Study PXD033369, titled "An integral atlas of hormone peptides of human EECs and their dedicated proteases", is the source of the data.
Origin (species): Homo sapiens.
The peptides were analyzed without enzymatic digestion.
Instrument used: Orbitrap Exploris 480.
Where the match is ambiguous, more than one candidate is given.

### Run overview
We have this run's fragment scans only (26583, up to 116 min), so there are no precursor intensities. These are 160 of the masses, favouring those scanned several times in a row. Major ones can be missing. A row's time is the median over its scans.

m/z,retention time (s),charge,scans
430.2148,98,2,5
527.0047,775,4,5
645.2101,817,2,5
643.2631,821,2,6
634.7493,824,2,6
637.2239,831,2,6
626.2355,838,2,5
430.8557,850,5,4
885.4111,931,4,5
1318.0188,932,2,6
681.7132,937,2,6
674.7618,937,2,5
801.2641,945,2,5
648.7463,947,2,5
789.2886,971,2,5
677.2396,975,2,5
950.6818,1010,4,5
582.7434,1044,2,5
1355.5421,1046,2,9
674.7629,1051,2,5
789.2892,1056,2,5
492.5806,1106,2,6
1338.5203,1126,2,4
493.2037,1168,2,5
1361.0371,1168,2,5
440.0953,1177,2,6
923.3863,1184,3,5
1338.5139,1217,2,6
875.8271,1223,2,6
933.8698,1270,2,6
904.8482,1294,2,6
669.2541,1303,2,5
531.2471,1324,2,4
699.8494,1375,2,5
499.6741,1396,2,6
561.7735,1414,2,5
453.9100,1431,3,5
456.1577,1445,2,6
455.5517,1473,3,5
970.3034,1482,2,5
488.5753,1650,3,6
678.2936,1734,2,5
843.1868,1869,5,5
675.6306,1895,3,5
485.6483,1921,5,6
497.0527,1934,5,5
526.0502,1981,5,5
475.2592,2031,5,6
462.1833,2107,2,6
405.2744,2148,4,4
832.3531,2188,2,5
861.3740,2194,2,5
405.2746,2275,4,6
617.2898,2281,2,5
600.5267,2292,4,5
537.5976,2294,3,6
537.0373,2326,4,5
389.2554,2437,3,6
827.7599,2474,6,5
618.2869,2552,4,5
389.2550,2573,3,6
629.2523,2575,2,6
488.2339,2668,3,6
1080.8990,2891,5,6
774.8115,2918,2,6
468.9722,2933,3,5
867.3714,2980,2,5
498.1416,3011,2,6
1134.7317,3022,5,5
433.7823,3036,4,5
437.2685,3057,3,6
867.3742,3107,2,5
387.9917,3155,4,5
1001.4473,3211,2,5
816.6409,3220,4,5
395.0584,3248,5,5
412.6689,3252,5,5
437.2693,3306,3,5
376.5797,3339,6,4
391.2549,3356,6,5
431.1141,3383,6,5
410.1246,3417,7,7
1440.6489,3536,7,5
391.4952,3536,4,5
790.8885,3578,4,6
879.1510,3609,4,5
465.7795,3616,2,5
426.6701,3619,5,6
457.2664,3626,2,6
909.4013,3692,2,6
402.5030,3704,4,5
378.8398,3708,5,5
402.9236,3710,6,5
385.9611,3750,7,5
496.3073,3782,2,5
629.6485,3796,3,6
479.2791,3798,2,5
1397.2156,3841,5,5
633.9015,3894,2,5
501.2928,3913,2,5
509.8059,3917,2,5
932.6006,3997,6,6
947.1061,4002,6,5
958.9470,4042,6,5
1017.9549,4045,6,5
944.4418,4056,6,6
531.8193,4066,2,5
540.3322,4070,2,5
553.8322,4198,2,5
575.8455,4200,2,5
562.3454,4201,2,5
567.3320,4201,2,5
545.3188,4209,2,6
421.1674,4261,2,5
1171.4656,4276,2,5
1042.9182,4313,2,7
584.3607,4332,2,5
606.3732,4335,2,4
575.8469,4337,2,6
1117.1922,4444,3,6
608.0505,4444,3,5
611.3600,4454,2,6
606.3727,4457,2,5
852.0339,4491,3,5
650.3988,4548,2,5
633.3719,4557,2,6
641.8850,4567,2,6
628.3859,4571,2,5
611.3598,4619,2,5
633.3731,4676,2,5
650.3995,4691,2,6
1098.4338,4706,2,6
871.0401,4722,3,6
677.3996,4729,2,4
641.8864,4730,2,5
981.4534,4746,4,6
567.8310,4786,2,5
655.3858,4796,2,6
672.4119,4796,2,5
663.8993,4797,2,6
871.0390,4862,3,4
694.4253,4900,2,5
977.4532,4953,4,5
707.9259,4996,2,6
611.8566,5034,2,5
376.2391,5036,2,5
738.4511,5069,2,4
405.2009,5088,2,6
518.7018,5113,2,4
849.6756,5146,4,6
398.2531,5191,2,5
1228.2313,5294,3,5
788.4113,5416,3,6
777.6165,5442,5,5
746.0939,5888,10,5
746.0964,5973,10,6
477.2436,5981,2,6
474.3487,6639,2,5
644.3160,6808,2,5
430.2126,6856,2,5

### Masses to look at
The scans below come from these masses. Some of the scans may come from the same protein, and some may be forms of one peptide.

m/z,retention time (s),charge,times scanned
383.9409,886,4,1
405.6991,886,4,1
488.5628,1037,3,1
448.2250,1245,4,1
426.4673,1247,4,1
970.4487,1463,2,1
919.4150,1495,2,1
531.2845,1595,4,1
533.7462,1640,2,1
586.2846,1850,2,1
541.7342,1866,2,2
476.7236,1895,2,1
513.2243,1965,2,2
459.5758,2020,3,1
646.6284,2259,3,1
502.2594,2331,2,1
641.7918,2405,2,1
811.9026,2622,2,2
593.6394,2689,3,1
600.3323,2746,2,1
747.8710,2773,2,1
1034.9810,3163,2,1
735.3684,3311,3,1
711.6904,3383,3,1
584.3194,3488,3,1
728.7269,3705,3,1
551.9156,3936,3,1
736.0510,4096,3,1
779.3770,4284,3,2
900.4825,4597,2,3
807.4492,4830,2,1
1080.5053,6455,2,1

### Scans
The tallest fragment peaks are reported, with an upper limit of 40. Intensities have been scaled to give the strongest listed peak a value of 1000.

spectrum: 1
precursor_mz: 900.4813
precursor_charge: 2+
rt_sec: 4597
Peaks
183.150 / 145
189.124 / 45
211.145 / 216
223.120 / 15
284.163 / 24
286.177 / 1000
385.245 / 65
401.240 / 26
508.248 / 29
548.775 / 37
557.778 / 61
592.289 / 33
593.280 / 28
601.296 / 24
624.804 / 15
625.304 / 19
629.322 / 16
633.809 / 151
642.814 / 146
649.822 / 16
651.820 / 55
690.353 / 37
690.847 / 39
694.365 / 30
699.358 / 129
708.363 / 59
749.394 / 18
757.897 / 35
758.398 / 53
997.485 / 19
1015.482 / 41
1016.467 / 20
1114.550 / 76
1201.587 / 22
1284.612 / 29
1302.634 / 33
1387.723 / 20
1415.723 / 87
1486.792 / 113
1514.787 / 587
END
Candidate sequences:
1) EEQGGSSRALVSTLVPLG (90%)
Protein: Polymeric immunoglobulin receptor (PIGR, P01833)
Assignments: 183.150 (PL-CO internal) | 189.124 (y2) | 211.145 (PL internal) | 286.177 (y3) | 385.245 (y4) | 401.240 (LVST internal) | 508.248 (b10^2+) | 548.775 (b11-H2O^2+) | 557.778 (b11^2+) | 592.289 (b12-H2O^2+) | 601.296 (b12^2+) | 642.814 (b13-H2O^2+) | 651.820 (b13^2+) | 699.358 (b14-H2O^2+) | 708.363 (b14^2+) | 757.897 (b15^2+) | 758.398 (b15^2+ isotope) | 1015.482 (b10) | 1114.550 (b11) | 1201.587 (b12) | 1284.612 (b13-H2O) | 1302.634 (b13) | 1387.723 (a14) | 1415.723 (b14) | 1486.792 (a15) | 1514.787 (b15)

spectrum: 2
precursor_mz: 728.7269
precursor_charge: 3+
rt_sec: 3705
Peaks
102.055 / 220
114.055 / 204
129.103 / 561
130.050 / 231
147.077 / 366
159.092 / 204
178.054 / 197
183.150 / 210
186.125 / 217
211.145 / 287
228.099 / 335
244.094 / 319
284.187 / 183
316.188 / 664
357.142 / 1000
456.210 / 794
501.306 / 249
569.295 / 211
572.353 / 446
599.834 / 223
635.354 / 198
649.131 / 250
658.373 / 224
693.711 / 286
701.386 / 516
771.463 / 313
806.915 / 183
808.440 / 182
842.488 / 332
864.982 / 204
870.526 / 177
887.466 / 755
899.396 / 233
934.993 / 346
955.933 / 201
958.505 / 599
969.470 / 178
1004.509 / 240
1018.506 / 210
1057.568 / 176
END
Candidate sequences:
1) (ac)-ANEVIKC(cam)KAAVAWEAGKPLS (99%)
Protein: Alcohol dehydrogenase class-3 (ADH5, P11766)
Assignments: 102.055 (imm E) | 114.055 (b1) | 159.092 (imm W) | 183.150 (PL-CO internal) | 186.125 (GK internal) | 211.145 (PL internal) | 228.099 (b2) | 244.094 (NE internal) | 316.188 (y3) | 357.142 (b3) | 456.210 (b4) | 501.306 (y5) | 569.295 (b5) | 701.386 (y7) | 806.915 (b14^2+) | 808.440 (y15^2+) | 864.982 (y16^2+) | 887.466 (y8) | 934.993 (b17^2+) | 958.505 (y9) | 1057.568 (y10)

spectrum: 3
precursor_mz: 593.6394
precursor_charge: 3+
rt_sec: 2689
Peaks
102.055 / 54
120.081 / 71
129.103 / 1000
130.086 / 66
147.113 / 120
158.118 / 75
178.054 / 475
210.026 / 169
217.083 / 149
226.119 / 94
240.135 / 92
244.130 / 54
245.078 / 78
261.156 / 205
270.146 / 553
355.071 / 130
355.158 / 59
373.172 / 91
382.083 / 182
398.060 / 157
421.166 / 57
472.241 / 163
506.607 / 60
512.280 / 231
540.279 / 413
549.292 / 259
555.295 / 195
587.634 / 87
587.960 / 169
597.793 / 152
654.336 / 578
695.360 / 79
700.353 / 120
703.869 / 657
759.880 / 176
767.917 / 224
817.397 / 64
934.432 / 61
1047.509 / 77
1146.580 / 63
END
Candidate sequences:
1) DEKVLDSGFREIENK (99%)
Protein: Polymeric immunoglobulin receptor (PIGR, P01833)
Assignments: 102.055 (imm E) | 120.081 (imm F) | 129.103 (y1-H2O) | 130.086 (y1-NH3) | 147.113 (y1) | 217.083 (a2) | 244.130 (y2-NH3) | 245.078 (b2) | 261.156 (y2) | 355.158 (b3-H2O) | 373.172 (b3) | 472.241 (b4) | 512.280 (y13^3+) | 540.279 (y9^2+) | 555.295 (y14^3+) | 587.634 (precursor-H2O^3+) | 587.960 (precursor-NH3^3+) | 597.793 (y10^2+) | 654.336 (y11^2+) | 695.360 (b12^2+) | 700.353 (b6) | 703.869 (y12^2+) | 759.880 (b13^2+) | 767.917 (y13^2+)

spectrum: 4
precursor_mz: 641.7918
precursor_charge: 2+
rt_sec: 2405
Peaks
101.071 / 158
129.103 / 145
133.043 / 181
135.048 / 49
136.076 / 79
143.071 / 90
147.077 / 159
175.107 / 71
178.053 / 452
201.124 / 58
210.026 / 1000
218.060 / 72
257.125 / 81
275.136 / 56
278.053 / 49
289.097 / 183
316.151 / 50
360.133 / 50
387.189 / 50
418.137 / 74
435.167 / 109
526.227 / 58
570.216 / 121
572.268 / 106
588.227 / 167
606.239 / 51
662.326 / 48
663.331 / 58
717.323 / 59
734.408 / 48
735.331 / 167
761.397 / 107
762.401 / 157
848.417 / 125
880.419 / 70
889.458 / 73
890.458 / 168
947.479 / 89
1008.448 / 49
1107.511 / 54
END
Candidate sequences:
1) LSDAGQYLC(cam)QAG (99%)
Protein: Polymeric immunoglobulin receptor (PIGR, P01833)
Assignments: 101.071 (imm Q) | 133.043 (imm C(cam)) | 136.076 (imm Y) | 147.077 (y2) | 201.124 (b2) | 257.125 (y3-H2O) | 275.136 (y3) | 316.151 (b3) | 360.133 (C(cam)QA internal) | 387.189 (b4) | 418.137 (y4-NH3) | 435.167 (y4) | 572.268 (b6) | 717.323 (b7-H2O) | 735.331 (b7) | 848.417 (b8) | 1008.448 (b9)

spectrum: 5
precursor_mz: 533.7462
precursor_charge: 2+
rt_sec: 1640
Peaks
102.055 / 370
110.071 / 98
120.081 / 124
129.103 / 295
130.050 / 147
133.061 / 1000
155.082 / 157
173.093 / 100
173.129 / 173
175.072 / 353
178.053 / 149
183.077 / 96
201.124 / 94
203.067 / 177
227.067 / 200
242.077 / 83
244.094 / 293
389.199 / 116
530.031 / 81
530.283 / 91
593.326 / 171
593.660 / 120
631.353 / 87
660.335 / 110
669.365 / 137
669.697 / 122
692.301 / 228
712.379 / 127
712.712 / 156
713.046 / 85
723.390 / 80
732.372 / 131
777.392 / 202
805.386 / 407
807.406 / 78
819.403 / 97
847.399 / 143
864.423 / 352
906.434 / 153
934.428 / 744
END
Candidate sequences:
1) DSGFREIEN (99%)
Protein: Polymeric immunoglobulin receptor (PIGR, P01833)
Assignments: 102.055 (imm E) | 120.081 (imm F) | 133.061 (y1) | 175.072 (a2) | 203.067 (b2) | 242.077 (b3-H2O) | 244.094 (y2-H2O) | 660.335 (y5) | 692.301 (b6) | 777.392 (a7) | 805.386 (b7) | 807.406 (y6) | 847.399 (y7-NH3) | 864.423 (y7) | 906.434 (a8) | 934.428 (b8)

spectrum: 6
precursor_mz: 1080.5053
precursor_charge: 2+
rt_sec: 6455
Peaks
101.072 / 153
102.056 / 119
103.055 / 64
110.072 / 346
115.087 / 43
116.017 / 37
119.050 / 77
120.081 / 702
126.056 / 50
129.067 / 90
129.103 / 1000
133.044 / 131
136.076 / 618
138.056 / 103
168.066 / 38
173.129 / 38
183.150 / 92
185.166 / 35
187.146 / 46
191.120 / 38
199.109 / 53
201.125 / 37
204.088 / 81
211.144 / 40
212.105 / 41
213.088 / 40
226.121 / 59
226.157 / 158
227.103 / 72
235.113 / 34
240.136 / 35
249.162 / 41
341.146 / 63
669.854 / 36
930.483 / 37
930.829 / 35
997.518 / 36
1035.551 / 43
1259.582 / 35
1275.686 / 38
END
Candidate sequences: unidentified

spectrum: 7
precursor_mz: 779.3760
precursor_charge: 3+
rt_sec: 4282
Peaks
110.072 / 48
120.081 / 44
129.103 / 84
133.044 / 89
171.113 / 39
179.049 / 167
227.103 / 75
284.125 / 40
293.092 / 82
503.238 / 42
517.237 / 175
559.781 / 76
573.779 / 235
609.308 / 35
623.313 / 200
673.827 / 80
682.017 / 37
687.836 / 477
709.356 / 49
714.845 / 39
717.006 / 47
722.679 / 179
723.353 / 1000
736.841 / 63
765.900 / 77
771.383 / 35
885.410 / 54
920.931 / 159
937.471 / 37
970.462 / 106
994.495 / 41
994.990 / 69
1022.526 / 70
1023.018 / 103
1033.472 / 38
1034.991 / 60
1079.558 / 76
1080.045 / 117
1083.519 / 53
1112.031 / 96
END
Candidate sequences:
1) LGPEVANVAKFLC(cam)RQSSGENC(cam) (90%)
Protein: Polymeric immunoglobulin receptor (PIGR, P01833)
Assignments: 120.081 (imm F) | 133.044 (imm C(cam)) | 171.113 (b2) | 179.049 (y1) | 284.125 (GPE internal) | 293.092 (y2) | 722.679 (y19^3+) | 885.410 (y15^2+) | 920.931 (y16^2+) | 970.462 (y17^2+) | 1022.526 (b19^2+) | 1034.991 (y18^2+) | 1079.558 (b20^2+) | 1083.519 (y19^2+) | 1112.031 (y20^2+)

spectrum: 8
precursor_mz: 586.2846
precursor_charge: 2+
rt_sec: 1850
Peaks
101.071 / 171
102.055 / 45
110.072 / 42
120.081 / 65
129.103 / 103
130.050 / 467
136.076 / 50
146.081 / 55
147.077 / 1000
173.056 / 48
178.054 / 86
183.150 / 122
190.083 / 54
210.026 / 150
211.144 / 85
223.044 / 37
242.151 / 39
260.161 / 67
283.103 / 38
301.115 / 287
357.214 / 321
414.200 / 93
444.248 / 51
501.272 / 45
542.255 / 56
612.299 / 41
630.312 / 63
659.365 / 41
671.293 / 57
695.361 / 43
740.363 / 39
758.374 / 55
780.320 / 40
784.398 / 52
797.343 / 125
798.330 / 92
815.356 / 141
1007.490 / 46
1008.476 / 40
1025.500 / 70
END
Candidate sequences:
1) DGQLQEGSPIQ (99%)
Protein: Polymeric immunoglobulin receptor (PIGR, P01833)
Assignments: 101.071 (imm Q) | 102.055 (imm E) | 130.050 (y1-NH3) | 147.077 (y1) | 173.056 (b2) | 183.150 (PI-CO internal) | 211.144 (PI internal) | 242.151 (y2-H2O) | 260.161 (y2) | 283.103 (b3-H2O) | 301.115 (b3) | 357.214 (y3) | 414.200 (b4) | 444.248 (y4) | 501.272 (y5) | 542.255 (b5) | 612.299 (y6-H2O) | 630.312 (y6) | 740.363 (y7-H2O) | 758.374 (y7) | 797.343 (b8-H2O) | 798.330 (b8-NH3) | 815.356 (b8) | 1007.490 (b10-H2O) | 1008.476 (b10-NH3) | 1025.500 (b10)

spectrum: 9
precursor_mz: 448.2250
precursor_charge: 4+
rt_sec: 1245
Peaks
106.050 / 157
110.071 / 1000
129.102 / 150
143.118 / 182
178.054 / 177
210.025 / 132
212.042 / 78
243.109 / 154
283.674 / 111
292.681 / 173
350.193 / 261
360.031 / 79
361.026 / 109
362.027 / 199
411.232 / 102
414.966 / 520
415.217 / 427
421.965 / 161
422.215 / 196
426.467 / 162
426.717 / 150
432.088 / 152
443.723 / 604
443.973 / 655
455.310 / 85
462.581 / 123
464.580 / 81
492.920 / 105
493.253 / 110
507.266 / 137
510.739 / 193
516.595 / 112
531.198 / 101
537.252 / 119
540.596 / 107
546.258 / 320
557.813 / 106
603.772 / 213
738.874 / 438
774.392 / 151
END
Candidate sequences:
1) GLRKEDAGRYLC(cam)GAHS (99%)
Protein: Polymeric immunoglobulin receptor (PIGR, P01833)
Assignments: 106.050 (y1) | 110.071 (imm H) | 143.118 (a2) | 243.109 (y2) | 283.674 (b5-H2O^2+) | 292.681 (b5^2+) | 350.193 (b6^2+) | 443.723 (precursor-H2O^4+) | 443.973 (precursor-NH3^4+) | 455.310 (b4) | 492.920 (b13^3+) | 493.253 (b13^3+ isotope) | 510.739 (y9^2+) | 516.595 (b14^3+) | 531.198 (y5) | 537.252 (y10-H2O^2+) | 540.596 (y14^3+) | 546.258 (y10^2+) | 603.772 (y11^2+) | 738.874 (b13^2+) | 774.392 (b14^2+)

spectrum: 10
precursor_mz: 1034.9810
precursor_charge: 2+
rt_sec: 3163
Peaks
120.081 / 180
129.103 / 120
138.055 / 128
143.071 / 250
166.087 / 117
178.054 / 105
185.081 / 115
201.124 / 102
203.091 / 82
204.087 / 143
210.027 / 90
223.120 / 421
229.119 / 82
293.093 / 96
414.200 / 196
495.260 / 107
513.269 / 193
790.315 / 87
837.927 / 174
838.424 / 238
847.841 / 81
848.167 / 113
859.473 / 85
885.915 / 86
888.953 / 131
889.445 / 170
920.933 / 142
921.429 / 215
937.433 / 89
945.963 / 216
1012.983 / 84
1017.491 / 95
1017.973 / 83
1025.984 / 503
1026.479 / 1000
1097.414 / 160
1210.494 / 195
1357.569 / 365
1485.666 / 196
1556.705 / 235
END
Against scan 7, this peptide measures about 267.16 Da lighter. Recurring here: that scan's y2 and y16^2+. Moved by the same mass, divided by the ion's charge: scan 7's b19^2+ to 888.953 (b16^2+ here), b20^2+ to 945.963 (b17^2+ here).
Candidate sequences:
1) EVANVAKFLC(cam)RQSSGENC(cam) (99%)
Protein: Polymeric immunoglobulin receptor (PIGR, P01833)
Assignments: 120.081 (imm F) | 201.124 (a2) | 229.119 (b2) | 293.093 (y2) | 414.200 (b4) | 495.260 (b5-H2O) | 513.269 (b5) | 859.473 (b8) | 888.953 (b16^2+) | 920.933 (y16^2+) | 921.429 (y16^2+ isotope) | 945.963 (b17^2+) | 1025.984 (precursor-H2O^2+) | 1026.479 (precursor-NH3^2+) | 1097.414 (y9) | 1210.494 (y10) | 1357.569 (y11) | 1485.666 (y12) | 1556.705 (y13)

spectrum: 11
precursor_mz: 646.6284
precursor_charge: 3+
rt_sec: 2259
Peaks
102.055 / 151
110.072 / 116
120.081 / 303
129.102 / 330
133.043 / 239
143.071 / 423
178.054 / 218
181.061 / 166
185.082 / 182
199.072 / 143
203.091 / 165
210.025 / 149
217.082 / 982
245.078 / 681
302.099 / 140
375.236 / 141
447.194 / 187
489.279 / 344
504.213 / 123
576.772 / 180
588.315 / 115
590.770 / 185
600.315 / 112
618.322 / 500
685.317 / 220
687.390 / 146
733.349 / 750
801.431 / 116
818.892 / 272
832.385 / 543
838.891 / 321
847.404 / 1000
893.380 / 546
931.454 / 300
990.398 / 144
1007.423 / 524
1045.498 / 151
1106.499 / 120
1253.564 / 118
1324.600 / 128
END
Candidate sequences:
1) DEGPSKAFVNC(cam)DENSRL (99%)
Protein: Polymeric immunoglobulin receptor (PIGR, P01833)
Assignments: 102.055 (imm E) | 120.081 (imm F) | 133.043 (imm C(cam)) | 217.082 (a2) | 245.078 (b2) | 302.099 (b3) | 375.236 (y3) | 447.194 (y7^2+) | 489.279 (y4) | 504.213 (y8^2+) | 600.315 (y5-H2O) | 618.322 (y5) | 685.317 (b7) | 733.349 (y6) | 818.892 (y14^2+) | 832.385 (b8) | 838.891 (y15-NH3^2+) | 847.404 (y15^2+) | 893.380 (y7) | 931.454 (b9) | 990.398 (y8-NH3) | 1007.423 (y8) | 1045.498 (b10) | 1106.499 (y9) | 1253.564 (y10) | 1324.600 (y11)

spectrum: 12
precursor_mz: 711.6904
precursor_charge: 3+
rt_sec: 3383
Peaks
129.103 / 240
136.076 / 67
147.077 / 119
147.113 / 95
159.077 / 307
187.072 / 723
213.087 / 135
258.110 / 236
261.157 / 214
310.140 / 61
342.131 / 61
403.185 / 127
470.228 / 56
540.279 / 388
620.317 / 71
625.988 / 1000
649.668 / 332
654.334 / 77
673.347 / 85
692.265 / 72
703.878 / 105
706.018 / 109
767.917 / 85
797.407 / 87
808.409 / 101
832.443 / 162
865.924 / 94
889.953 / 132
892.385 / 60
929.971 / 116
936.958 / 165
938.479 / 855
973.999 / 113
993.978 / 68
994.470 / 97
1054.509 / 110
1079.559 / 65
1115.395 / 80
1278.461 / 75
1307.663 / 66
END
Compared with scan 3, this peptide measures about 354.15 Da heavier. The peaks in common include scan 3's y1, y2, y9^2+, y11^2+ and y13^2+. Shifted by that mass, divided by the ion's charge: that scan's b6 to 1054.509 (b10 here), b13^2+ to 936.958 (b17^2+ here), y14^3+ to 673.347 (y18^3+ here).
Candidate sequences:
1) DAAPDEKVLDSGFREIENK (99%)
Protein: Polymeric immunoglobulin receptor (PIGR, P01833)
Assignments: 129.103 (y1-H2O) | 147.113 (y1) | 159.077 (a2) | 187.072 (b2) | 213.087 (PD internal) | 258.110 (b3) | 261.157 (y2) | 342.131 (PDE internal) | 470.228 (PDEK internal) | 540.279 (y9^2+) | 625.988 (y16^3+) | 649.668 (y17^3+) | 654.334 (y11^2+) | 673.347 (y18^3+) | 706.018 (precursor-NH3^3+) | 767.917 (y13^2+) | 832.443 (y14^2+) | 889.953 (y15^2+) | 929.971 (y16-NH3^2+) | 936.958 (b17^2+) | 938.479 (y16^2+) | 973.999 (y17^2+) | 993.978 (b18^2+) | 1054.509 (b10) | 1079.559 (y9) | 1307.663 (y11)

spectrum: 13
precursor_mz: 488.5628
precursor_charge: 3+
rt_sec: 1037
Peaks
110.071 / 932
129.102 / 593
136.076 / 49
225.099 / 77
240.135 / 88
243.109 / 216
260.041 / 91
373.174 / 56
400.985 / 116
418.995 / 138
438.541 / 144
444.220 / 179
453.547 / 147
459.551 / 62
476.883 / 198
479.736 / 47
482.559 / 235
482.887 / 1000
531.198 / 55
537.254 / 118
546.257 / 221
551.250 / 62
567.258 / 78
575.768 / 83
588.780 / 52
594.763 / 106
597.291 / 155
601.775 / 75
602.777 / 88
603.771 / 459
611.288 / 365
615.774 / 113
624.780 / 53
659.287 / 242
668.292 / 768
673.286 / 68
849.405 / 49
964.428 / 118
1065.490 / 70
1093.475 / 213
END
Compared with scan 9, this peptide measures about 326.20 Da lighter. Recurring here: scan 9's y2, y5, y10^2+ and y11^2+. Moved by the same mass, divided by the ion's charge: scan 9's b13^2+ to 575.768 (b10^2+ here), b14^2+ to 611.288 (b11^2+ here).
Candidate sequences:
1) KEDAGRYLC(cam)GAHS (99%)
Protein: Polymeric immunoglobulin receptor (PIGR, P01833)
Assignments: 110.071 (imm H) | 136.076 (imm Y) | 225.099 (y2-H2O) | 240.135 (b2-H2O) | 243.109 (y2) | 373.174 (b3) | 482.559 (precursor-H2O^3+) | 482.887 (precursor-NH3^3+) | 531.198 (y5) | 537.254 (y10-H2O^2+) | 546.257 (y10^2+) | 567.258 (b10-NH3^2+) | 575.768 (b10^2+) | 594.763 (y11-H2O^2+) | 602.777 (b11-NH3^2+) | 603.771 (y11^2+) | 611.288 (b11^2+) | 659.287 (y12-H2O^2+) | 668.292 (y12^2+)

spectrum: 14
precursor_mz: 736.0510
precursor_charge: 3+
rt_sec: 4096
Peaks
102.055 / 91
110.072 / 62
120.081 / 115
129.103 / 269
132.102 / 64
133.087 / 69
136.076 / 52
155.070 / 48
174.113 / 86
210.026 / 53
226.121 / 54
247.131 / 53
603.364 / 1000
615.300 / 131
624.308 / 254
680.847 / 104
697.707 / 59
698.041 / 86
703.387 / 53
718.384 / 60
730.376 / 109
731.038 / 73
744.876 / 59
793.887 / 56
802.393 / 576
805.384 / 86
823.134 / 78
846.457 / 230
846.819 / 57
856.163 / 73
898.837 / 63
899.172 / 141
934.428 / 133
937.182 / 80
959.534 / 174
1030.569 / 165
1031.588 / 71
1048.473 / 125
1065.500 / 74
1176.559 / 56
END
Candidate sequences:
1) DSGFREIENKAIQDPRLFA (90%)
Protein: Polymeric immunoglobulin receptor (PIGR, P01833)
Assignments: 102.055 (imm E) | 120.081 (imm F) | 603.364 (y5) | 615.300 (b11-H2O^2+) | 624.308 (b11^2+) | 680.847 (b12^2+) | 697.707 (y18^3+) | 698.041 (y18^3+ isotope) | 718.384 (y6) | 730.376 (precursor-NH3^3+) | 744.876 (b13^2+) | 793.887 (b14-NH3^2+) | 802.393 (b14^2+) | 805.384 (b7) | 846.457 (y7) | 934.428 (b8) | 959.534 (y8) | 1030.569 (y9) | 1048.473 (b9) | 1176.559 (b10)

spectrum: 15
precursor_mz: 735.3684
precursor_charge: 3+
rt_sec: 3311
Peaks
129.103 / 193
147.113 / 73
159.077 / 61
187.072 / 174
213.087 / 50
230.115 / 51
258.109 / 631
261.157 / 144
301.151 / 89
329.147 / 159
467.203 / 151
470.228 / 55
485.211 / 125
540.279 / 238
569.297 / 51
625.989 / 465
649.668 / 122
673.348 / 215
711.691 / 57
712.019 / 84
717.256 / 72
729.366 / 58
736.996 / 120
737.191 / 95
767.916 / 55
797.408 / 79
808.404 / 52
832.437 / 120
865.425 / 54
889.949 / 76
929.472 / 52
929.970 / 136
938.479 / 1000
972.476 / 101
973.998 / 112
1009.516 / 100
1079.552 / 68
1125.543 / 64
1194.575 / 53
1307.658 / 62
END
Relative to scan 12, this peptide measures about 71.03 Da heavier. Recurring here: scan 12's y11, y13^2+, y14^2+, y15^2+, y16^2+, y17^2+, y17^3+ and y18^3+. Shifted by that mass, divided by the ion's charge: scan 12's b2 to 258.109 (b3 here), b3 to 329.147 (b4 here), b10 to 1125.543 (b11 here), b17^2+ to 972.476 (b18^2+ here).
Candidate sequences:
1) ADAAPDEKVLDSGFREIENK (99%)
Protein: Polymeric immunoglobulin receptor (PIGR, P01833)
Assignments: 129.103 (y1-H2O) | 147.113 (y1) | 159.077 (a2) | 187.072 (b2) | 213.087 (PD internal) | 230.115 (a3) | 258.109 (b3) | 261.157 (y2) | 301.151 (a4) | 329.147 (b4) | 470.228 (PDEK internal) | 540.279 (y9^2+) | 569.297 (PDEKV internal) | 649.668 (y17^3+) | 673.348 (y18^3+) | 711.691 (y19^3+) | 712.019 (y19^3+ isotope) | 729.366 (precursor-H2O^3+) | 767.916 (y13^2+) | 832.437 (y14^2+) | 889.949 (y15^2+) | 929.472 (y16-H2O^2+) | 929.970 (y16-NH3^2+) | 938.479 (y16^2+) | 972.476 (b18^2+) | 973.998 (y17^2+) | 1009.516 (y18^2+) | 1079.552 (y9) | 1125.543 (b11) | 1194.575 (y10) | 1307.658 (y11)

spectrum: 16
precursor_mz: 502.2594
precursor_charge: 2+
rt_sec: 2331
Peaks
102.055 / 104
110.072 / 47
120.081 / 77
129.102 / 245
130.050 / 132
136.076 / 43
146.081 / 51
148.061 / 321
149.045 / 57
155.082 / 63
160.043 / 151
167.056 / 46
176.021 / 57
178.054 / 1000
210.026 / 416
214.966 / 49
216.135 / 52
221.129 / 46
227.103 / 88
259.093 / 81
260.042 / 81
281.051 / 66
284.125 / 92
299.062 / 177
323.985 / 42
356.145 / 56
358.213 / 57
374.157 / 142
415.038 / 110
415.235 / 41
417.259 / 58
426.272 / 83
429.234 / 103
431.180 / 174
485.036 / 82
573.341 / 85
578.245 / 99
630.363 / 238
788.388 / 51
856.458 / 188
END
Candidate sequences:
1) KSPIFGPEE (99%)
Protein: Polymeric immunoglobulin receptor (PIGR, P01833)
Assignments: 102.055 (imm E) | 120.081 (imm F) | 130.050 (y1-H2O) | 148.061 (y1) | 216.135 (b2) | 259.093 (y2-H2O) | 284.125 (GPE internal) | 356.145 (y3-H2O) | 358.213 (PIF internal) | 374.157 (y3) | 415.235 (PIFG internal) | 426.272 (b4) | 431.180 (y4) | 573.341 (b5) | 578.245 (y5) | 630.363 (b6) | 788.388 (y7) | 856.458 (b8)

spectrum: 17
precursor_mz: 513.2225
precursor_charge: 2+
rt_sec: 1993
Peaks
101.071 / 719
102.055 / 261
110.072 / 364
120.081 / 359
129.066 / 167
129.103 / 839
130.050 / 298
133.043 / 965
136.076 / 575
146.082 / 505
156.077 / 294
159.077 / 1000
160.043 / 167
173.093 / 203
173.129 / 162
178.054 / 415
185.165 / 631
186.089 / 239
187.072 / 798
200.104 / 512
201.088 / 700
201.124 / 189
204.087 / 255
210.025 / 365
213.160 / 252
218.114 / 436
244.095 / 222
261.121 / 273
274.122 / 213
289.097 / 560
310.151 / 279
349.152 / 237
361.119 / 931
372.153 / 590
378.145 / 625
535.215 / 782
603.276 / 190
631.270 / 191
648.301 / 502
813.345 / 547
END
Candidate sequences:
1) DAGQYLC(cam)QA (99%)
Protein: Polymeric immunoglobulin receptor (PIGR, P01833)
Assignments: 101.071 (imm Q) | 129.066 (AG internal) | 133.043 (imm C(cam)) | 136.076 (imm Y) | 159.077 (a2) | 186.089 (GQ internal) | 187.072 (b2) | 200.104 (y2-H2O) | 201.088 (y2-NH3) | 218.114 (y2) | 244.095 (b3) | 274.122 (LC(cam) internal) | 289.097 (C(cam)Q internal) | 349.152 (GQY internal) | 361.119 (y3-NH3) | 372.153 (b4) | 378.145 (y3) | 535.215 (b5) | 631.270 (b6-NH3) | 648.301 (b6)

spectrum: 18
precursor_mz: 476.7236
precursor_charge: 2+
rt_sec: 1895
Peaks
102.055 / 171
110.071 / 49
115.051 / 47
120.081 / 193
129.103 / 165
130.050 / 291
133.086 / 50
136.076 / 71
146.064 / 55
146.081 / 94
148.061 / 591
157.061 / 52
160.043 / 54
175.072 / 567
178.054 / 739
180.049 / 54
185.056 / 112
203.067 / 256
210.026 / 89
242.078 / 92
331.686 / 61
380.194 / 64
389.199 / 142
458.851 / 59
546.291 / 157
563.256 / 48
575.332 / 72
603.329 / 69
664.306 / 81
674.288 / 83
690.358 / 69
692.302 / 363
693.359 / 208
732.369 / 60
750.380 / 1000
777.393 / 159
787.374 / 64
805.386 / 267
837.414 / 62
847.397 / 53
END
Relative to scan 5, this peptide measures about 114.05 Da lighter. Shared peaks include scan 5's b2, b6 and b7. Moved by the same mass: scan 5's y5 to 546.291 (y4 here), y6 to 693.359 (y5 here), y7 to 750.380 (y6 here).
Candidate sequences:
1) DSGFREIE (99%)
Protein: Polymeric immunoglobulin receptor (PIGR, P01833)
Assignments: 102.055 (imm E) | 120.081 (imm F) | 130.050 (y1-H2O) | 148.061 (y1) | 175.072 (a2) | 185.056 (b2-H2O) | 203.067 (b2) | 242.078 (b3-H2O) | 546.291 (y4) | 563.256 (b5) | 664.306 (a6) | 674.288 (b6-H2O) | 692.302 (b6) | 693.359 (y5) | 732.369 (y6-H2O) | 750.380 (y6) | 777.393 (a7) | 787.374 (b7-H2O) | 805.386 (b7) | 837.414 (y7)

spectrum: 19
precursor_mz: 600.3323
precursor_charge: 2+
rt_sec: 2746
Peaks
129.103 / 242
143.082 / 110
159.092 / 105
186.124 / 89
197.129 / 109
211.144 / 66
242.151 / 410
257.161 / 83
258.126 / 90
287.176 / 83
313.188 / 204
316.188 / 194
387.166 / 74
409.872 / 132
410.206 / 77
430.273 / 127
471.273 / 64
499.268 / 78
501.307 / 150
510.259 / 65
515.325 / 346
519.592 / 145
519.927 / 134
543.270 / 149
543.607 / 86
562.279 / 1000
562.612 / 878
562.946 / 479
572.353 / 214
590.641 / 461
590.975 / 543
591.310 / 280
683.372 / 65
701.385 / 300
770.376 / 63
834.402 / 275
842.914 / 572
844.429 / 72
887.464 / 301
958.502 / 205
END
Relative to scan 2, the neutral mass is about 984.51 Da lighter. Shared peaks include that scan's y3, y5, y7, y8 and y9.
Candidate sequences:
1) AAVAWEAGKPLS (90%)
Protein: Alcohol dehydrogenase class-3 (ADH5, P11766)
Assignments: 143.082 (b2) | 159.092 (imm W) | 242.151 (b3) | 257.161 (AGK internal) | 313.188 (b4) | 316.188 (y3) | 387.166 (AWE internal) | 471.273 (a5) | 499.268 (b5) | 501.307 (y5) | 683.372 (y7-H2O) | 701.385 (y7) | 887.464 (y8) | 958.502 (y9)

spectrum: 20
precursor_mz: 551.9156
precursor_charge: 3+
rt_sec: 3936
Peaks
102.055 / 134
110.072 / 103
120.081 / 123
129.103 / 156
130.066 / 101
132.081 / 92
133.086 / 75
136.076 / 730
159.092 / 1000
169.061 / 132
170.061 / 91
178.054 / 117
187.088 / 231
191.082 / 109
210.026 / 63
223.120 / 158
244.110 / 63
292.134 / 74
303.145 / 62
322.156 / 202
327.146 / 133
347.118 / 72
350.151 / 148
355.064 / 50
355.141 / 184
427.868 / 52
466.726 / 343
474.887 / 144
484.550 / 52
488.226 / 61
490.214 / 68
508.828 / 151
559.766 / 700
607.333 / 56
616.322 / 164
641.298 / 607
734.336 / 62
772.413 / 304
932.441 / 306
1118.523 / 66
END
Candidate sequences:
1) EGWYWC(cam)GVKQGHF (99%)
Protein: Polymeric immunoglobulin receptor (PIGR, P01833)
Assignments: 102.055 (a1) | 110.072 (imm H) | 120.081 (imm F) | 136.076 (imm Y) | 159.092 (imm W) | 169.061 (b2-H2O) | 244.110 (GW internal) | 303.145 (y2) | 322.156 (WY-CO internal) | 347.118 (WC(cam) internal) | 350.151 (WY internal) | 355.141 (b3-H2O) | 427.868 (y10^3+) | 466.726 (y8^2+) | 488.226 (y4) | 559.766 (y9^2+) | 616.322 (y5) | 641.298 (y10^2+) | 734.336 (y11^2+) | 772.413 (y7) | 932.441 (y8) | 1118.523 (y9)

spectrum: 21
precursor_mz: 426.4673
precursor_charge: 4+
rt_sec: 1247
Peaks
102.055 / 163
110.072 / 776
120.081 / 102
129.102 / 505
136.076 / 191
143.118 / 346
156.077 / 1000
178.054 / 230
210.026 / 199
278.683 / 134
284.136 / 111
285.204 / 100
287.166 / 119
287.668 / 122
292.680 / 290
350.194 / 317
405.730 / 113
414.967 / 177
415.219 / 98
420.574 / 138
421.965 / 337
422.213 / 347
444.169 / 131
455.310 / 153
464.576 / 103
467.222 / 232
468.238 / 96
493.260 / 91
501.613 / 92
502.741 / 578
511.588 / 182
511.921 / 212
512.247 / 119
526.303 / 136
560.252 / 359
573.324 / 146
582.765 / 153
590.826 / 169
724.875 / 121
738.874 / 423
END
Compared with scan 9, the neutral mass is about 87.03 Da lighter. The peaks in common include scan 9's b4, b5^2+, b6^2+ and b13^2+. Moved by the same mass, divided by the ion's charge: that scan's y2 to 156.077 (y1 here), y5 to 444.169 (y4 here), y9^2+ to 467.222 (y8^2+ here), y10^2+ to 502.741 (y9^2+ here), y11^2+ to 560.252 (y10^2+ here).
Candidate sequences:
1) GLRKEDAGRYLC(cam)GAH (99%)
Protein: Polymeric immunoglobulin receptor (PIGR, P01833)
Assignments: 102.055 (imm E) | 110.072 (imm H) | 136.076 (imm Y) | 143.118 (a2) | 156.077 (y1) | 284.136 (y3) | 285.204 (RK internal) | 292.680 (b5^2+) | 350.194 (b6^2+) | 421.965 (precursor-H2O^4+) | 422.213 (precursor-NH3^4+) | 444.169 (y4) | 455.310 (b4) | 467.222 (y8^2+) | 502.741 (y9^2+) | 511.588 (y13^3+) | 511.921 (y13^3+ isotope) | 560.252 (y10^2+) | 738.874 (b13^2+)

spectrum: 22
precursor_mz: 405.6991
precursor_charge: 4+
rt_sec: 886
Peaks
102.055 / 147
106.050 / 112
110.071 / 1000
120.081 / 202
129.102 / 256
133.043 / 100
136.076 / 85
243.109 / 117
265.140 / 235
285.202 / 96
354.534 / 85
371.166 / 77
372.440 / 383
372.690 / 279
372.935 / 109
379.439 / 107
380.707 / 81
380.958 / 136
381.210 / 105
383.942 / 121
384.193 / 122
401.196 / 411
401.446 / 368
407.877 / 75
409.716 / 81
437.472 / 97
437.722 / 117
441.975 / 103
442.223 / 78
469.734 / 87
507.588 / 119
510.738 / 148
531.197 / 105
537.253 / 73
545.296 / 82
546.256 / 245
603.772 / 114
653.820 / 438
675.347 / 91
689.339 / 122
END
Compared with scan 13, the neutral mass is about 156.10 Da heavier. Shared peaks include scan 13's y2, y5, y10^2+ and y11^2+. Moved by the same mass, divided by the ion's charge: that scan's b10^2+ to 653.820 (b11^2+ here), b11^2+ to 689.339 (b12^2+ here).
Candidate sequences:
1) RKEDAGRYLC(cam)GAHS (99%)
Protein: Polymeric immunoglobulin receptor (PIGR, P01833)
Assignments: 102.055 (imm E) | 106.050 (y1) | 110.071 (imm H) | 133.043 (imm C(cam)) | 136.076 (imm Y) | 243.109 (y2) | 265.140 (b4^2+) | 285.202 (b2) | 371.166 (y4) | 401.196 (precursor-H2O^4+) | 401.446 (precursor-NH3^4+) | 510.738 (y9^2+) | 531.197 (y5) | 537.253 (y10-H2O^2+) | 545.296 (b9^2+) | 546.256 (y10^2+) | 603.772 (y11^2+) | 653.820 (b11^2+) | 689.339 (b12^2+)

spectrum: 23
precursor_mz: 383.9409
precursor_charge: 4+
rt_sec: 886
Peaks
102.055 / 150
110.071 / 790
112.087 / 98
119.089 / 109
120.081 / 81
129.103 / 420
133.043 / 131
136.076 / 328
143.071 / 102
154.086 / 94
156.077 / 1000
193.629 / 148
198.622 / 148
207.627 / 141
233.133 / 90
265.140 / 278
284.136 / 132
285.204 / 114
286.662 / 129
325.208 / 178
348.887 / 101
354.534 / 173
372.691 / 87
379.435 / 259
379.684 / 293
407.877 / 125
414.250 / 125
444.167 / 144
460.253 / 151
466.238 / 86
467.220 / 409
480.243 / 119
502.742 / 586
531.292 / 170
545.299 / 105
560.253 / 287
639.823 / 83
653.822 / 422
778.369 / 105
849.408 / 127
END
Compared with scan 22, the neutral mass is about 87.03 Da lighter. Shared peaks include scan 22's b2, b4^2+, b9^2+ and b11^2+. Moved by the same mass, divided by the ion's charge: that scan's y2 to 156.077 (y1 here), y4 to 284.136 (y3 here), y5 to 444.167 (y4 here), y9^2+ to 467.220 (y8^2+ here), y10^2+ to 502.742 (y9^2+ here).
Candidate sequences:
1) RKEDAGRYLC(cam)GAH (99%)
Protein: Polymeric immunoglobulin receptor (PIGR, P01833)
Assignments: 102.055 (imm E) | 110.071 (imm H) | 112.087 (imm R-NH3) | 133.043 (imm C(cam)) | 136.076 (imm Y) | 156.077 (y1) | 198.622 (b3-H2O^2+) | 207.627 (b3^2+) | 265.140 (b4^2+) | 284.136 (y3) | 285.204 (b2) | 379.435 (precursor-H2O^4+) | 379.684 (precursor-NH3^4+) | 414.250 (b3) | 444.167 (y4) | 467.220 (y8^2+) | 480.243 (b8-NH3^2+) | 502.742 (y9^2+) | 545.299 (b9^2+) | 560.253 (y10^2+) | 653.822 (b11^2+)

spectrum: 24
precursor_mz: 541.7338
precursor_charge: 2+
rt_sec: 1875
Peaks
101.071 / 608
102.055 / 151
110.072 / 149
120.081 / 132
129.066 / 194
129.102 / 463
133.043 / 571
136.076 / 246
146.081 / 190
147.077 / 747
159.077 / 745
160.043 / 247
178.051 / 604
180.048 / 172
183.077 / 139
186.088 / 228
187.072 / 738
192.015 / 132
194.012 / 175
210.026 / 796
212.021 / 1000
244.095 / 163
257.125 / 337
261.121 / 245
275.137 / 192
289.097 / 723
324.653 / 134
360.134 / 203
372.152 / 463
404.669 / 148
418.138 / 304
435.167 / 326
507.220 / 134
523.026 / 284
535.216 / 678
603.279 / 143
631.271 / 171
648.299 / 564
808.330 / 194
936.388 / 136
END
Compared with scan 17, the neutral mass is about 57.02 Da heavier. Recurring here: that scan's b2, b3, b4, b5 and b6. Shifted by that mass: that scan's y2 to 275.137 (y3 here), y3 to 435.167 (y4 here).
Candidate sequences:
1) DAGQYLC(cam)QAG (99%)
Protein: Polymeric immunoglobulin receptor (PIGR, P01833)
Assignments: 101.071 (imm Q) | 129.066 (y2-H2O) | 133.043 (imm C(cam)) | 136.076 (imm Y) | 147.077 (y2) | 159.077 (a2) | 186.088 (GQ internal) | 187.072 (b2) | 244.095 (b3) | 257.125 (y3-H2O) | 275.137 (y3) | 289.097 (C(cam)Q internal) | 360.134 (C(cam)QA internal) | 372.152 (b4) | 418.138 (y4-NH3) | 435.167 (y4) | 507.220 (a5) | 535.216 (b5) | 631.271 (b6-NH3) | 648.299 (b6) | 808.330 (b7) | 936.388 (b8)

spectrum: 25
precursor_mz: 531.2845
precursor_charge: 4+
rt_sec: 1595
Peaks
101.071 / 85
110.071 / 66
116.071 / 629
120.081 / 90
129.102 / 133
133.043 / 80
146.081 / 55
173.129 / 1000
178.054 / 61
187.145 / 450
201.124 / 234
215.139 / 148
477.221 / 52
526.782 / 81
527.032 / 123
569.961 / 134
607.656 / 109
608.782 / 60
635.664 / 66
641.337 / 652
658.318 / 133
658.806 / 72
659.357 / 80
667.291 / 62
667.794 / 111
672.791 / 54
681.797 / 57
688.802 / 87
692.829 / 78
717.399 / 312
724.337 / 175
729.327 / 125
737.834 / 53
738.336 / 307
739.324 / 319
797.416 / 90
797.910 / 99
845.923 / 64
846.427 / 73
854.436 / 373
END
Candidate sequences:
1) TVTINC(cam)PFKTENAQKRKS (90%)
Protein: Polymeric immunoglobulin receptor (PIGR, P01833)
Assignments: 101.071 (imm Q) | 120.081 (imm F) | 133.043 (imm C(cam)) | 173.129 (a2) | 187.145 (TI-CO internal) | 201.124 (b2) | 215.139 (TI internal) | 526.782 (precursor-H2O^4+) | 527.032 (precursor-NH3^4+) | 569.961 (y14^3+) | 607.656 (y15^3+) | 641.337 (y16^3+) | 717.399 (y12^2+) | 797.416 (y13^2+) | 797.910 (y13^2+ isotope) | 845.923 (y14-NH3^2+) | 846.427 (y14-NH3^2+ isotope) | 854.436 (y14^2+)

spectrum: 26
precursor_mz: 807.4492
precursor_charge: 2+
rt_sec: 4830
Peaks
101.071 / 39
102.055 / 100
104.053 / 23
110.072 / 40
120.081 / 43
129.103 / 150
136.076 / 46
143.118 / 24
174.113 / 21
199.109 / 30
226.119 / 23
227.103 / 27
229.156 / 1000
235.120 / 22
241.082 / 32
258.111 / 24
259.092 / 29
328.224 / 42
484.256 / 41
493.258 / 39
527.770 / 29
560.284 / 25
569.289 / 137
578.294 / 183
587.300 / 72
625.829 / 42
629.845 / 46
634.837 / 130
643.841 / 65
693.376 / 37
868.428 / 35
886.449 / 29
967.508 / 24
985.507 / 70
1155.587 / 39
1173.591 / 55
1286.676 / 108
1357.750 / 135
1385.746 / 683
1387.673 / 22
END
Candidate sequences:
1) EQGGSSRALVSTLVPL (90%)
Protein: Polymeric immunoglobulin receptor (PIGR, P01833)
Assignments: 101.071 (imm Q) | 102.055 (a1) | 229.156 (y2) | 241.082 (b2-NH3) | 258.111 (b2) | 328.224 (y3) | 484.256 (b10-H2O^2+) | 493.258 (b10^2+) | 527.770 (b11-H2O^2+) | 578.294 (b12-H2O^2+) | 587.300 (b12^2+) | 634.837 (b13-H2O^2+) | 643.841 (b13^2+) | 693.376 (b14^2+) | 868.428 (b9-H2O) | 886.449 (b9) | 967.508 (b10-H2O) | 985.507 (b10) | 1155.587 (b12-H2O) | 1173.591 (b12) | 1286.676 (b13) | 1357.750 (a14) | 1385.746 (b14)

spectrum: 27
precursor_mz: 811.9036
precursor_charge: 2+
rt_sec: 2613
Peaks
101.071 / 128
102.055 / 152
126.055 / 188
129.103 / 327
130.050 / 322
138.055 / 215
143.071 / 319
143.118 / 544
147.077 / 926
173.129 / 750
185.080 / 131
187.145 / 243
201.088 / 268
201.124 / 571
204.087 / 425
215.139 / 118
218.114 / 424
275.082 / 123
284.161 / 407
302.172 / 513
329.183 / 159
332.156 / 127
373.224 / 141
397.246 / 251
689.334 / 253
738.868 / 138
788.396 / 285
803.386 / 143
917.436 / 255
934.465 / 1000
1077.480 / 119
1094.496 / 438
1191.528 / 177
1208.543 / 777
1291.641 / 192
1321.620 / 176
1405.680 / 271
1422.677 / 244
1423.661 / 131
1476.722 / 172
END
Candidate sequences:
1) TVTINC(cam)PFKTENAQ (90%)
Protein: Polymeric immunoglobulin receptor (PIGR, P01833)
Assignments: 101.071 (imm Q) | 102.055 (imm E) | 130.050 (y1-NH3) | 147.077 (y1) | 173.129 (a2) | 187.145 (TI-CO internal) | 201.088 (y2-NH3) | 201.124 (b2) | 215.139 (TI internal) | 218.114 (y2) | 275.082 (NC(cam) internal) | 284.161 (b3-H2O) | 302.172 (b3) | 329.183 (TIN internal) | 332.156 (y3) | 373.224 (PFK internal) | 397.246 (b4-H2O) | 689.334 (b6) | 738.868 (b13^2+) | 803.386 (precursor-NH3^2+) | 917.436 (y8-NH3) | 934.465 (y8) | 1077.480 (y9-NH3) | 1094.496 (y9) | 1208.543 (y10) | 1291.641 (b11) | 1321.620 (y11) | 1405.680 (b12) | 1422.677 (y12) | 1476.722 (b13)

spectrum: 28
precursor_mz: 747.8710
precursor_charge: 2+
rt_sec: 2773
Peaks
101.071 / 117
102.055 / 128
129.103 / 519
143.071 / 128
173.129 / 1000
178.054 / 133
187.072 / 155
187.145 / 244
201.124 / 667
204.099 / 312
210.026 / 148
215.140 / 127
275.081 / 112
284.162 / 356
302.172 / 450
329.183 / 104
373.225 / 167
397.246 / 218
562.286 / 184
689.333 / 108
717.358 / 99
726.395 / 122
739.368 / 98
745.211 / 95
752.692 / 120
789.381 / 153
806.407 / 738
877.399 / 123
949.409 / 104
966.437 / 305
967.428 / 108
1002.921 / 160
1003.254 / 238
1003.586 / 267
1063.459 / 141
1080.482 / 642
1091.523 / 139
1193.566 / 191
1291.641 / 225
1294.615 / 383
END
Against scan 27, the neutral mass is about 128.07 Da lighter. Recurring here: that scan's b2, b3, b6 and b11. Moved by the same mass: that scan's y8 to 806.407 (y7 here), y9 to 966.437 (y8 here), y10 to 1080.482 (y9 here), y11 to 1193.566 (y10 here), y12 to 1294.615 (y11 here).
Candidate sequences:
1) TVTINC(cam)PFKTENA (99%)
Protein: Polymeric immunoglobulin receptor (PIGR, P01833)
Assignments: 102.055 (imm E) | 173.129 (a2) | 187.072 (y2-NH3) | 187.145 (TI-CO internal) | 201.124 (b2) | 204.099 (y2) | 215.140 (TI internal) | 275.081 (NC(cam) internal) | 284.162 (b3-H2O) | 302.172 (b3) | 329.183 (TIN internal) | 373.225 (PFK internal) | 397.246 (b4-H2O) | 562.286 (y5) | 689.333 (b6) | 717.358 (PFKTEN internal) | 789.381 (y7-NH3) | 806.407 (y7) | 949.409 (y8-NH3) | 966.437 (y8) | 1063.459 (y9-NH3) | 1080.482 (y9) | 1193.566 (y10) | 1291.641 (b11) | 1294.615 (y11)

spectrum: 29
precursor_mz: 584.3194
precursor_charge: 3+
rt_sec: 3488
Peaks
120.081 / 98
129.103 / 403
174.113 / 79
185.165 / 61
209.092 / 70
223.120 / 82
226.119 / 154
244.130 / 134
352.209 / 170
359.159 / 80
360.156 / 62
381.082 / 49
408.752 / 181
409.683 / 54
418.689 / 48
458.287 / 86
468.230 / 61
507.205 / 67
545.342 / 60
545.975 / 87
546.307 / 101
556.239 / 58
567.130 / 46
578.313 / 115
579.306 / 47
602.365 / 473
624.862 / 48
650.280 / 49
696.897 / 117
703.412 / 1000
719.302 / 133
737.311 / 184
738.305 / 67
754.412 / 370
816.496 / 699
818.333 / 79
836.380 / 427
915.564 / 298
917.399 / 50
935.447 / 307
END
Candidate sequences:
1) DKDGSFSVVITGLRKE (99%)
Protein: Polymeric immunoglobulin receptor (PIGR, P01833)
Assignments: 120.081 (imm F) | 226.119 (b2-H2O) | 244.130 (b2) | 352.209 (y6^2+) | 359.159 (b3) | 360.156 (b7-H2O^2+) | 408.752 (y7^2+) | 418.689 (b8^2+) | 458.287 (y8^2+) | 468.230 (b9^2+) | 545.342 (y4) | 545.975 (y15^3+) | 546.307 (y15^3+ isotope) | 578.313 (precursor-H2O^3+) | 602.365 (y5) | 650.280 (b6) | 696.897 (y13^2+) | 703.412 (y6) | 719.302 (b7-H2O) | 737.311 (b7) | 754.412 (y14^2+) | 816.496 (y7) | 836.380 (b8) | 915.564 (y8) | 935.447 (b9)

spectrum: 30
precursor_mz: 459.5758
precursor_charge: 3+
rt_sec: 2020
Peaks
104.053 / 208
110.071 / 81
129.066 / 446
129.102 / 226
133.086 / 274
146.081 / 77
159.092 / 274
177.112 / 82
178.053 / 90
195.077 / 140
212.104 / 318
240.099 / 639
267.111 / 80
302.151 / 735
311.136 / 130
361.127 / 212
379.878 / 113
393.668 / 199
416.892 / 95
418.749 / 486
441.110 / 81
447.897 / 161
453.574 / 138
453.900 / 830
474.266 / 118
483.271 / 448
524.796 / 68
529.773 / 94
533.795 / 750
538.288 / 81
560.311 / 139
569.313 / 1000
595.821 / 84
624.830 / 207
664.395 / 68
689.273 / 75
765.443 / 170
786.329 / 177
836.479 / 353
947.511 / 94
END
Candidate sequences:
1) (pyro)-QQATEHRLKPW (99%)
Protein: Small integral membrane protein 24 (SMIM24, O75264)
Assignments: 110.071 (imm H) | 159.092 (imm W) | 212.104 (a2) | 240.099 (b2) | 267.111 (EH internal) | 302.151 (y2) | 311.136 (b3) | 379.878 (y9^3+) | 418.749 (y6^2+) | 453.574 (precursor-H2O^3+) | 453.900 (precursor-NH3^3+) | 474.266 (y7-H2O^2+) | 483.271 (y7^2+) | 529.773 (b9-NH3^2+) | 533.795 (y8^2+) | 538.288 (b9^2+) | 560.311 (y9-H2O^2+) | 569.313 (y9^2+) | 624.830 (y10-NH3^2+)

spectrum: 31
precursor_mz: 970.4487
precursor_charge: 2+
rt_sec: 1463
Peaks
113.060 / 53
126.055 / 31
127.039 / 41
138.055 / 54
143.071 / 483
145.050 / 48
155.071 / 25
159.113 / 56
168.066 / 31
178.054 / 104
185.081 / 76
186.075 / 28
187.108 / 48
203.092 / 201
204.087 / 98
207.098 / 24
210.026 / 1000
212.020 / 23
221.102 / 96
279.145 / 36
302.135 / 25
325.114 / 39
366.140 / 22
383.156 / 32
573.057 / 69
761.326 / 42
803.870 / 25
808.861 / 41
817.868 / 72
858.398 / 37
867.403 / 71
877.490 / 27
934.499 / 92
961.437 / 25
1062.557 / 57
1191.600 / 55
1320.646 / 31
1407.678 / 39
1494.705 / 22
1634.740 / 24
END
Candidate sequences:
1) SVDSGSSEEQGGSSRALVST (99%)
Protein: Polymeric immunoglobulin receptor (PIGR, P01833)
Assignments: 159.113 (a2) | 187.108 (b2) | 207.098 (y2) | 302.135 (b3) | 761.326 (b16^2+) | 808.861 (b17-H2O^2+) | 817.868 (b17^2+) | 858.398 (b18-H2O^2+) | 867.403 (b18^2+) | 934.499 (y10) | 961.437 (precursor-H2O^2+) | 1062.557 (y11) | 1191.600 (y12) | 1320.646 (y13) | 1407.678 (y14) | 1494.705 (y15) | 1634.740 (b17)

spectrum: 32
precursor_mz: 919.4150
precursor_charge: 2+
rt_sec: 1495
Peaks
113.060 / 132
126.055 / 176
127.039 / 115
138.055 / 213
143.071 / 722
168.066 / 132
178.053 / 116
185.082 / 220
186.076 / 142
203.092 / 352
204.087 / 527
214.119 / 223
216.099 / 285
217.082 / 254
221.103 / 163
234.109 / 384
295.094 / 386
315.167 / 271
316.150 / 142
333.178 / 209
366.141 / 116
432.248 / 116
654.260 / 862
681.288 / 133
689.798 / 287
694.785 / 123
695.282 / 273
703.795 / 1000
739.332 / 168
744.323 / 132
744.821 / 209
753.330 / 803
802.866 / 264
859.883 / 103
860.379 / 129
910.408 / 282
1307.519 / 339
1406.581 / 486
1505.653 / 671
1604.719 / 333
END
Candidate sequences:
1) LC(cam)RQSSGENC(cam)DVVVNT (90%)
Protein: Polymeric immunoglobulin receptor (PIGR, P01833)
Assignments: 214.119 (VN internal) | 216.099 (y2-H2O) | 217.082 (y2-NH3) | 234.109 (y2) | 315.167 (y3-H2O) | 316.150 (y3-NH3) | 333.178 (y3) | 432.248 (y4) | 654.260 (b11^2+) | 694.785 (b12-H2O^2+) | 695.282 (b12-NH3^2+) | 703.795 (b12^2+) | 744.323 (b13-H2O^2+) | 744.821 (b13-NH3^2+) | 753.330 (b13^2+) | 802.866 (b14^2+) | 859.883 (b15^2+) | 860.379 (b15^2+ isotope) | 910.408 (precursor-H2O^2+) | 1307.519 (b11) | 1406.581 (b12) | 1505.653 (b13) | 1604.719 (b14)

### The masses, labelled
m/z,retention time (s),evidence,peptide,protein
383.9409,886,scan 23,RKEDAGRYLC(cam)GAH,PIGR
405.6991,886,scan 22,RKEDAGRYLC(cam)GAHS,PIGR
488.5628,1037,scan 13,KEDAGRYLC(cam)GAHS,PIGR
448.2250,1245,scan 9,GLRKEDAGRYLC(cam)GAHS,PIGR
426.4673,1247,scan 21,GLRKEDAGRYLC(cam)GAH,PIGR
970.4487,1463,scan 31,SVDSGSSEEQGGSSRALVST,PIGR
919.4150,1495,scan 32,LC(cam)RQSSGENC(cam)DVVVNT,PIGR
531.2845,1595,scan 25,TVTINC(cam)PFKTENAQKRKS,PIGR
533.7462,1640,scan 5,DSGFREIEN,PIGR
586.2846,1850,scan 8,DGQLQEGSPIQ,PIGR
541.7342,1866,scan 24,DAGQYLC(cam)QAG,PIGR
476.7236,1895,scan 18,DSGFREIE,PIGR
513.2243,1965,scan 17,DAGQYLC(cam)QA,PIGR
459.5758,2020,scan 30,(pyro)-QQATEHRLKPW,SMIM24
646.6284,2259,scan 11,DEGPSKAFVNC(cam)DENSRL,PIGR
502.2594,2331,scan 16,KSPIFGPEE,PIGR
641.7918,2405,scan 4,LSDAGQYLC(cam)QAG,PIGR
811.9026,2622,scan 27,TVTINC(cam)PFKTENAQ,PIGR
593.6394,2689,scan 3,DEKVLDSGFREIENK,PIGR
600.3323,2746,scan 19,AAVAWEAGKPLS,ADH5
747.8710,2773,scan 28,TVTINC(cam)PFKTENA,PIGR
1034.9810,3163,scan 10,EVANVAKFLC(cam)RQSSGENC(cam),PIGR
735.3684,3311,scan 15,ADAAPDEKVLDSGFREIENK,PIGR
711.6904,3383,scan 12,DAAPDEKVLDSGFREIENK,PIGR
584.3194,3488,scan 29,DKDGSFSVVITGLRKE,PIGR
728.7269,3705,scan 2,(ac)-ANEVIKC(cam)KAAVAWEAGKPLS,ADH5
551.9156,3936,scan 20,EGWYWC(cam)GVKQGHF,PIGR
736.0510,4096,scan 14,DSGFREIENKAIQDPRLFA,PIGR
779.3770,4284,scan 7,LGPEVANVAKFLC(cam)RQSSGENC(cam),PIGR
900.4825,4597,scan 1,EEQGGSSRALVSTLVPLG,PIGR
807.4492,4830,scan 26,EQGGSSRALVSTLVPL,PIGR
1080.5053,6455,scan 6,not assigned,-

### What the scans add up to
- Scans 1, 3, 4, 5, 7, 8, 9, 10, 11, 12, 13, 14, 15, 16, 17, 18, 20, 21, 22, 23, 24, 25, 26, 27, 28, 29, 31 and 32: 28 peptides of Polymeric immunoglobulin receptor (PIGR, P01833). These scans cover residues 19-27, 147-164, 212-223, 259-285, 303-340, 510-526, 539-551, 578-606 and 624-648 of its 764 residues.
- Scans 2 and 19: 2 peptides of Alcohol dehydrogenase class-3 (ADH5, P11766). These scans cover residues 2-21 of its 374 residues.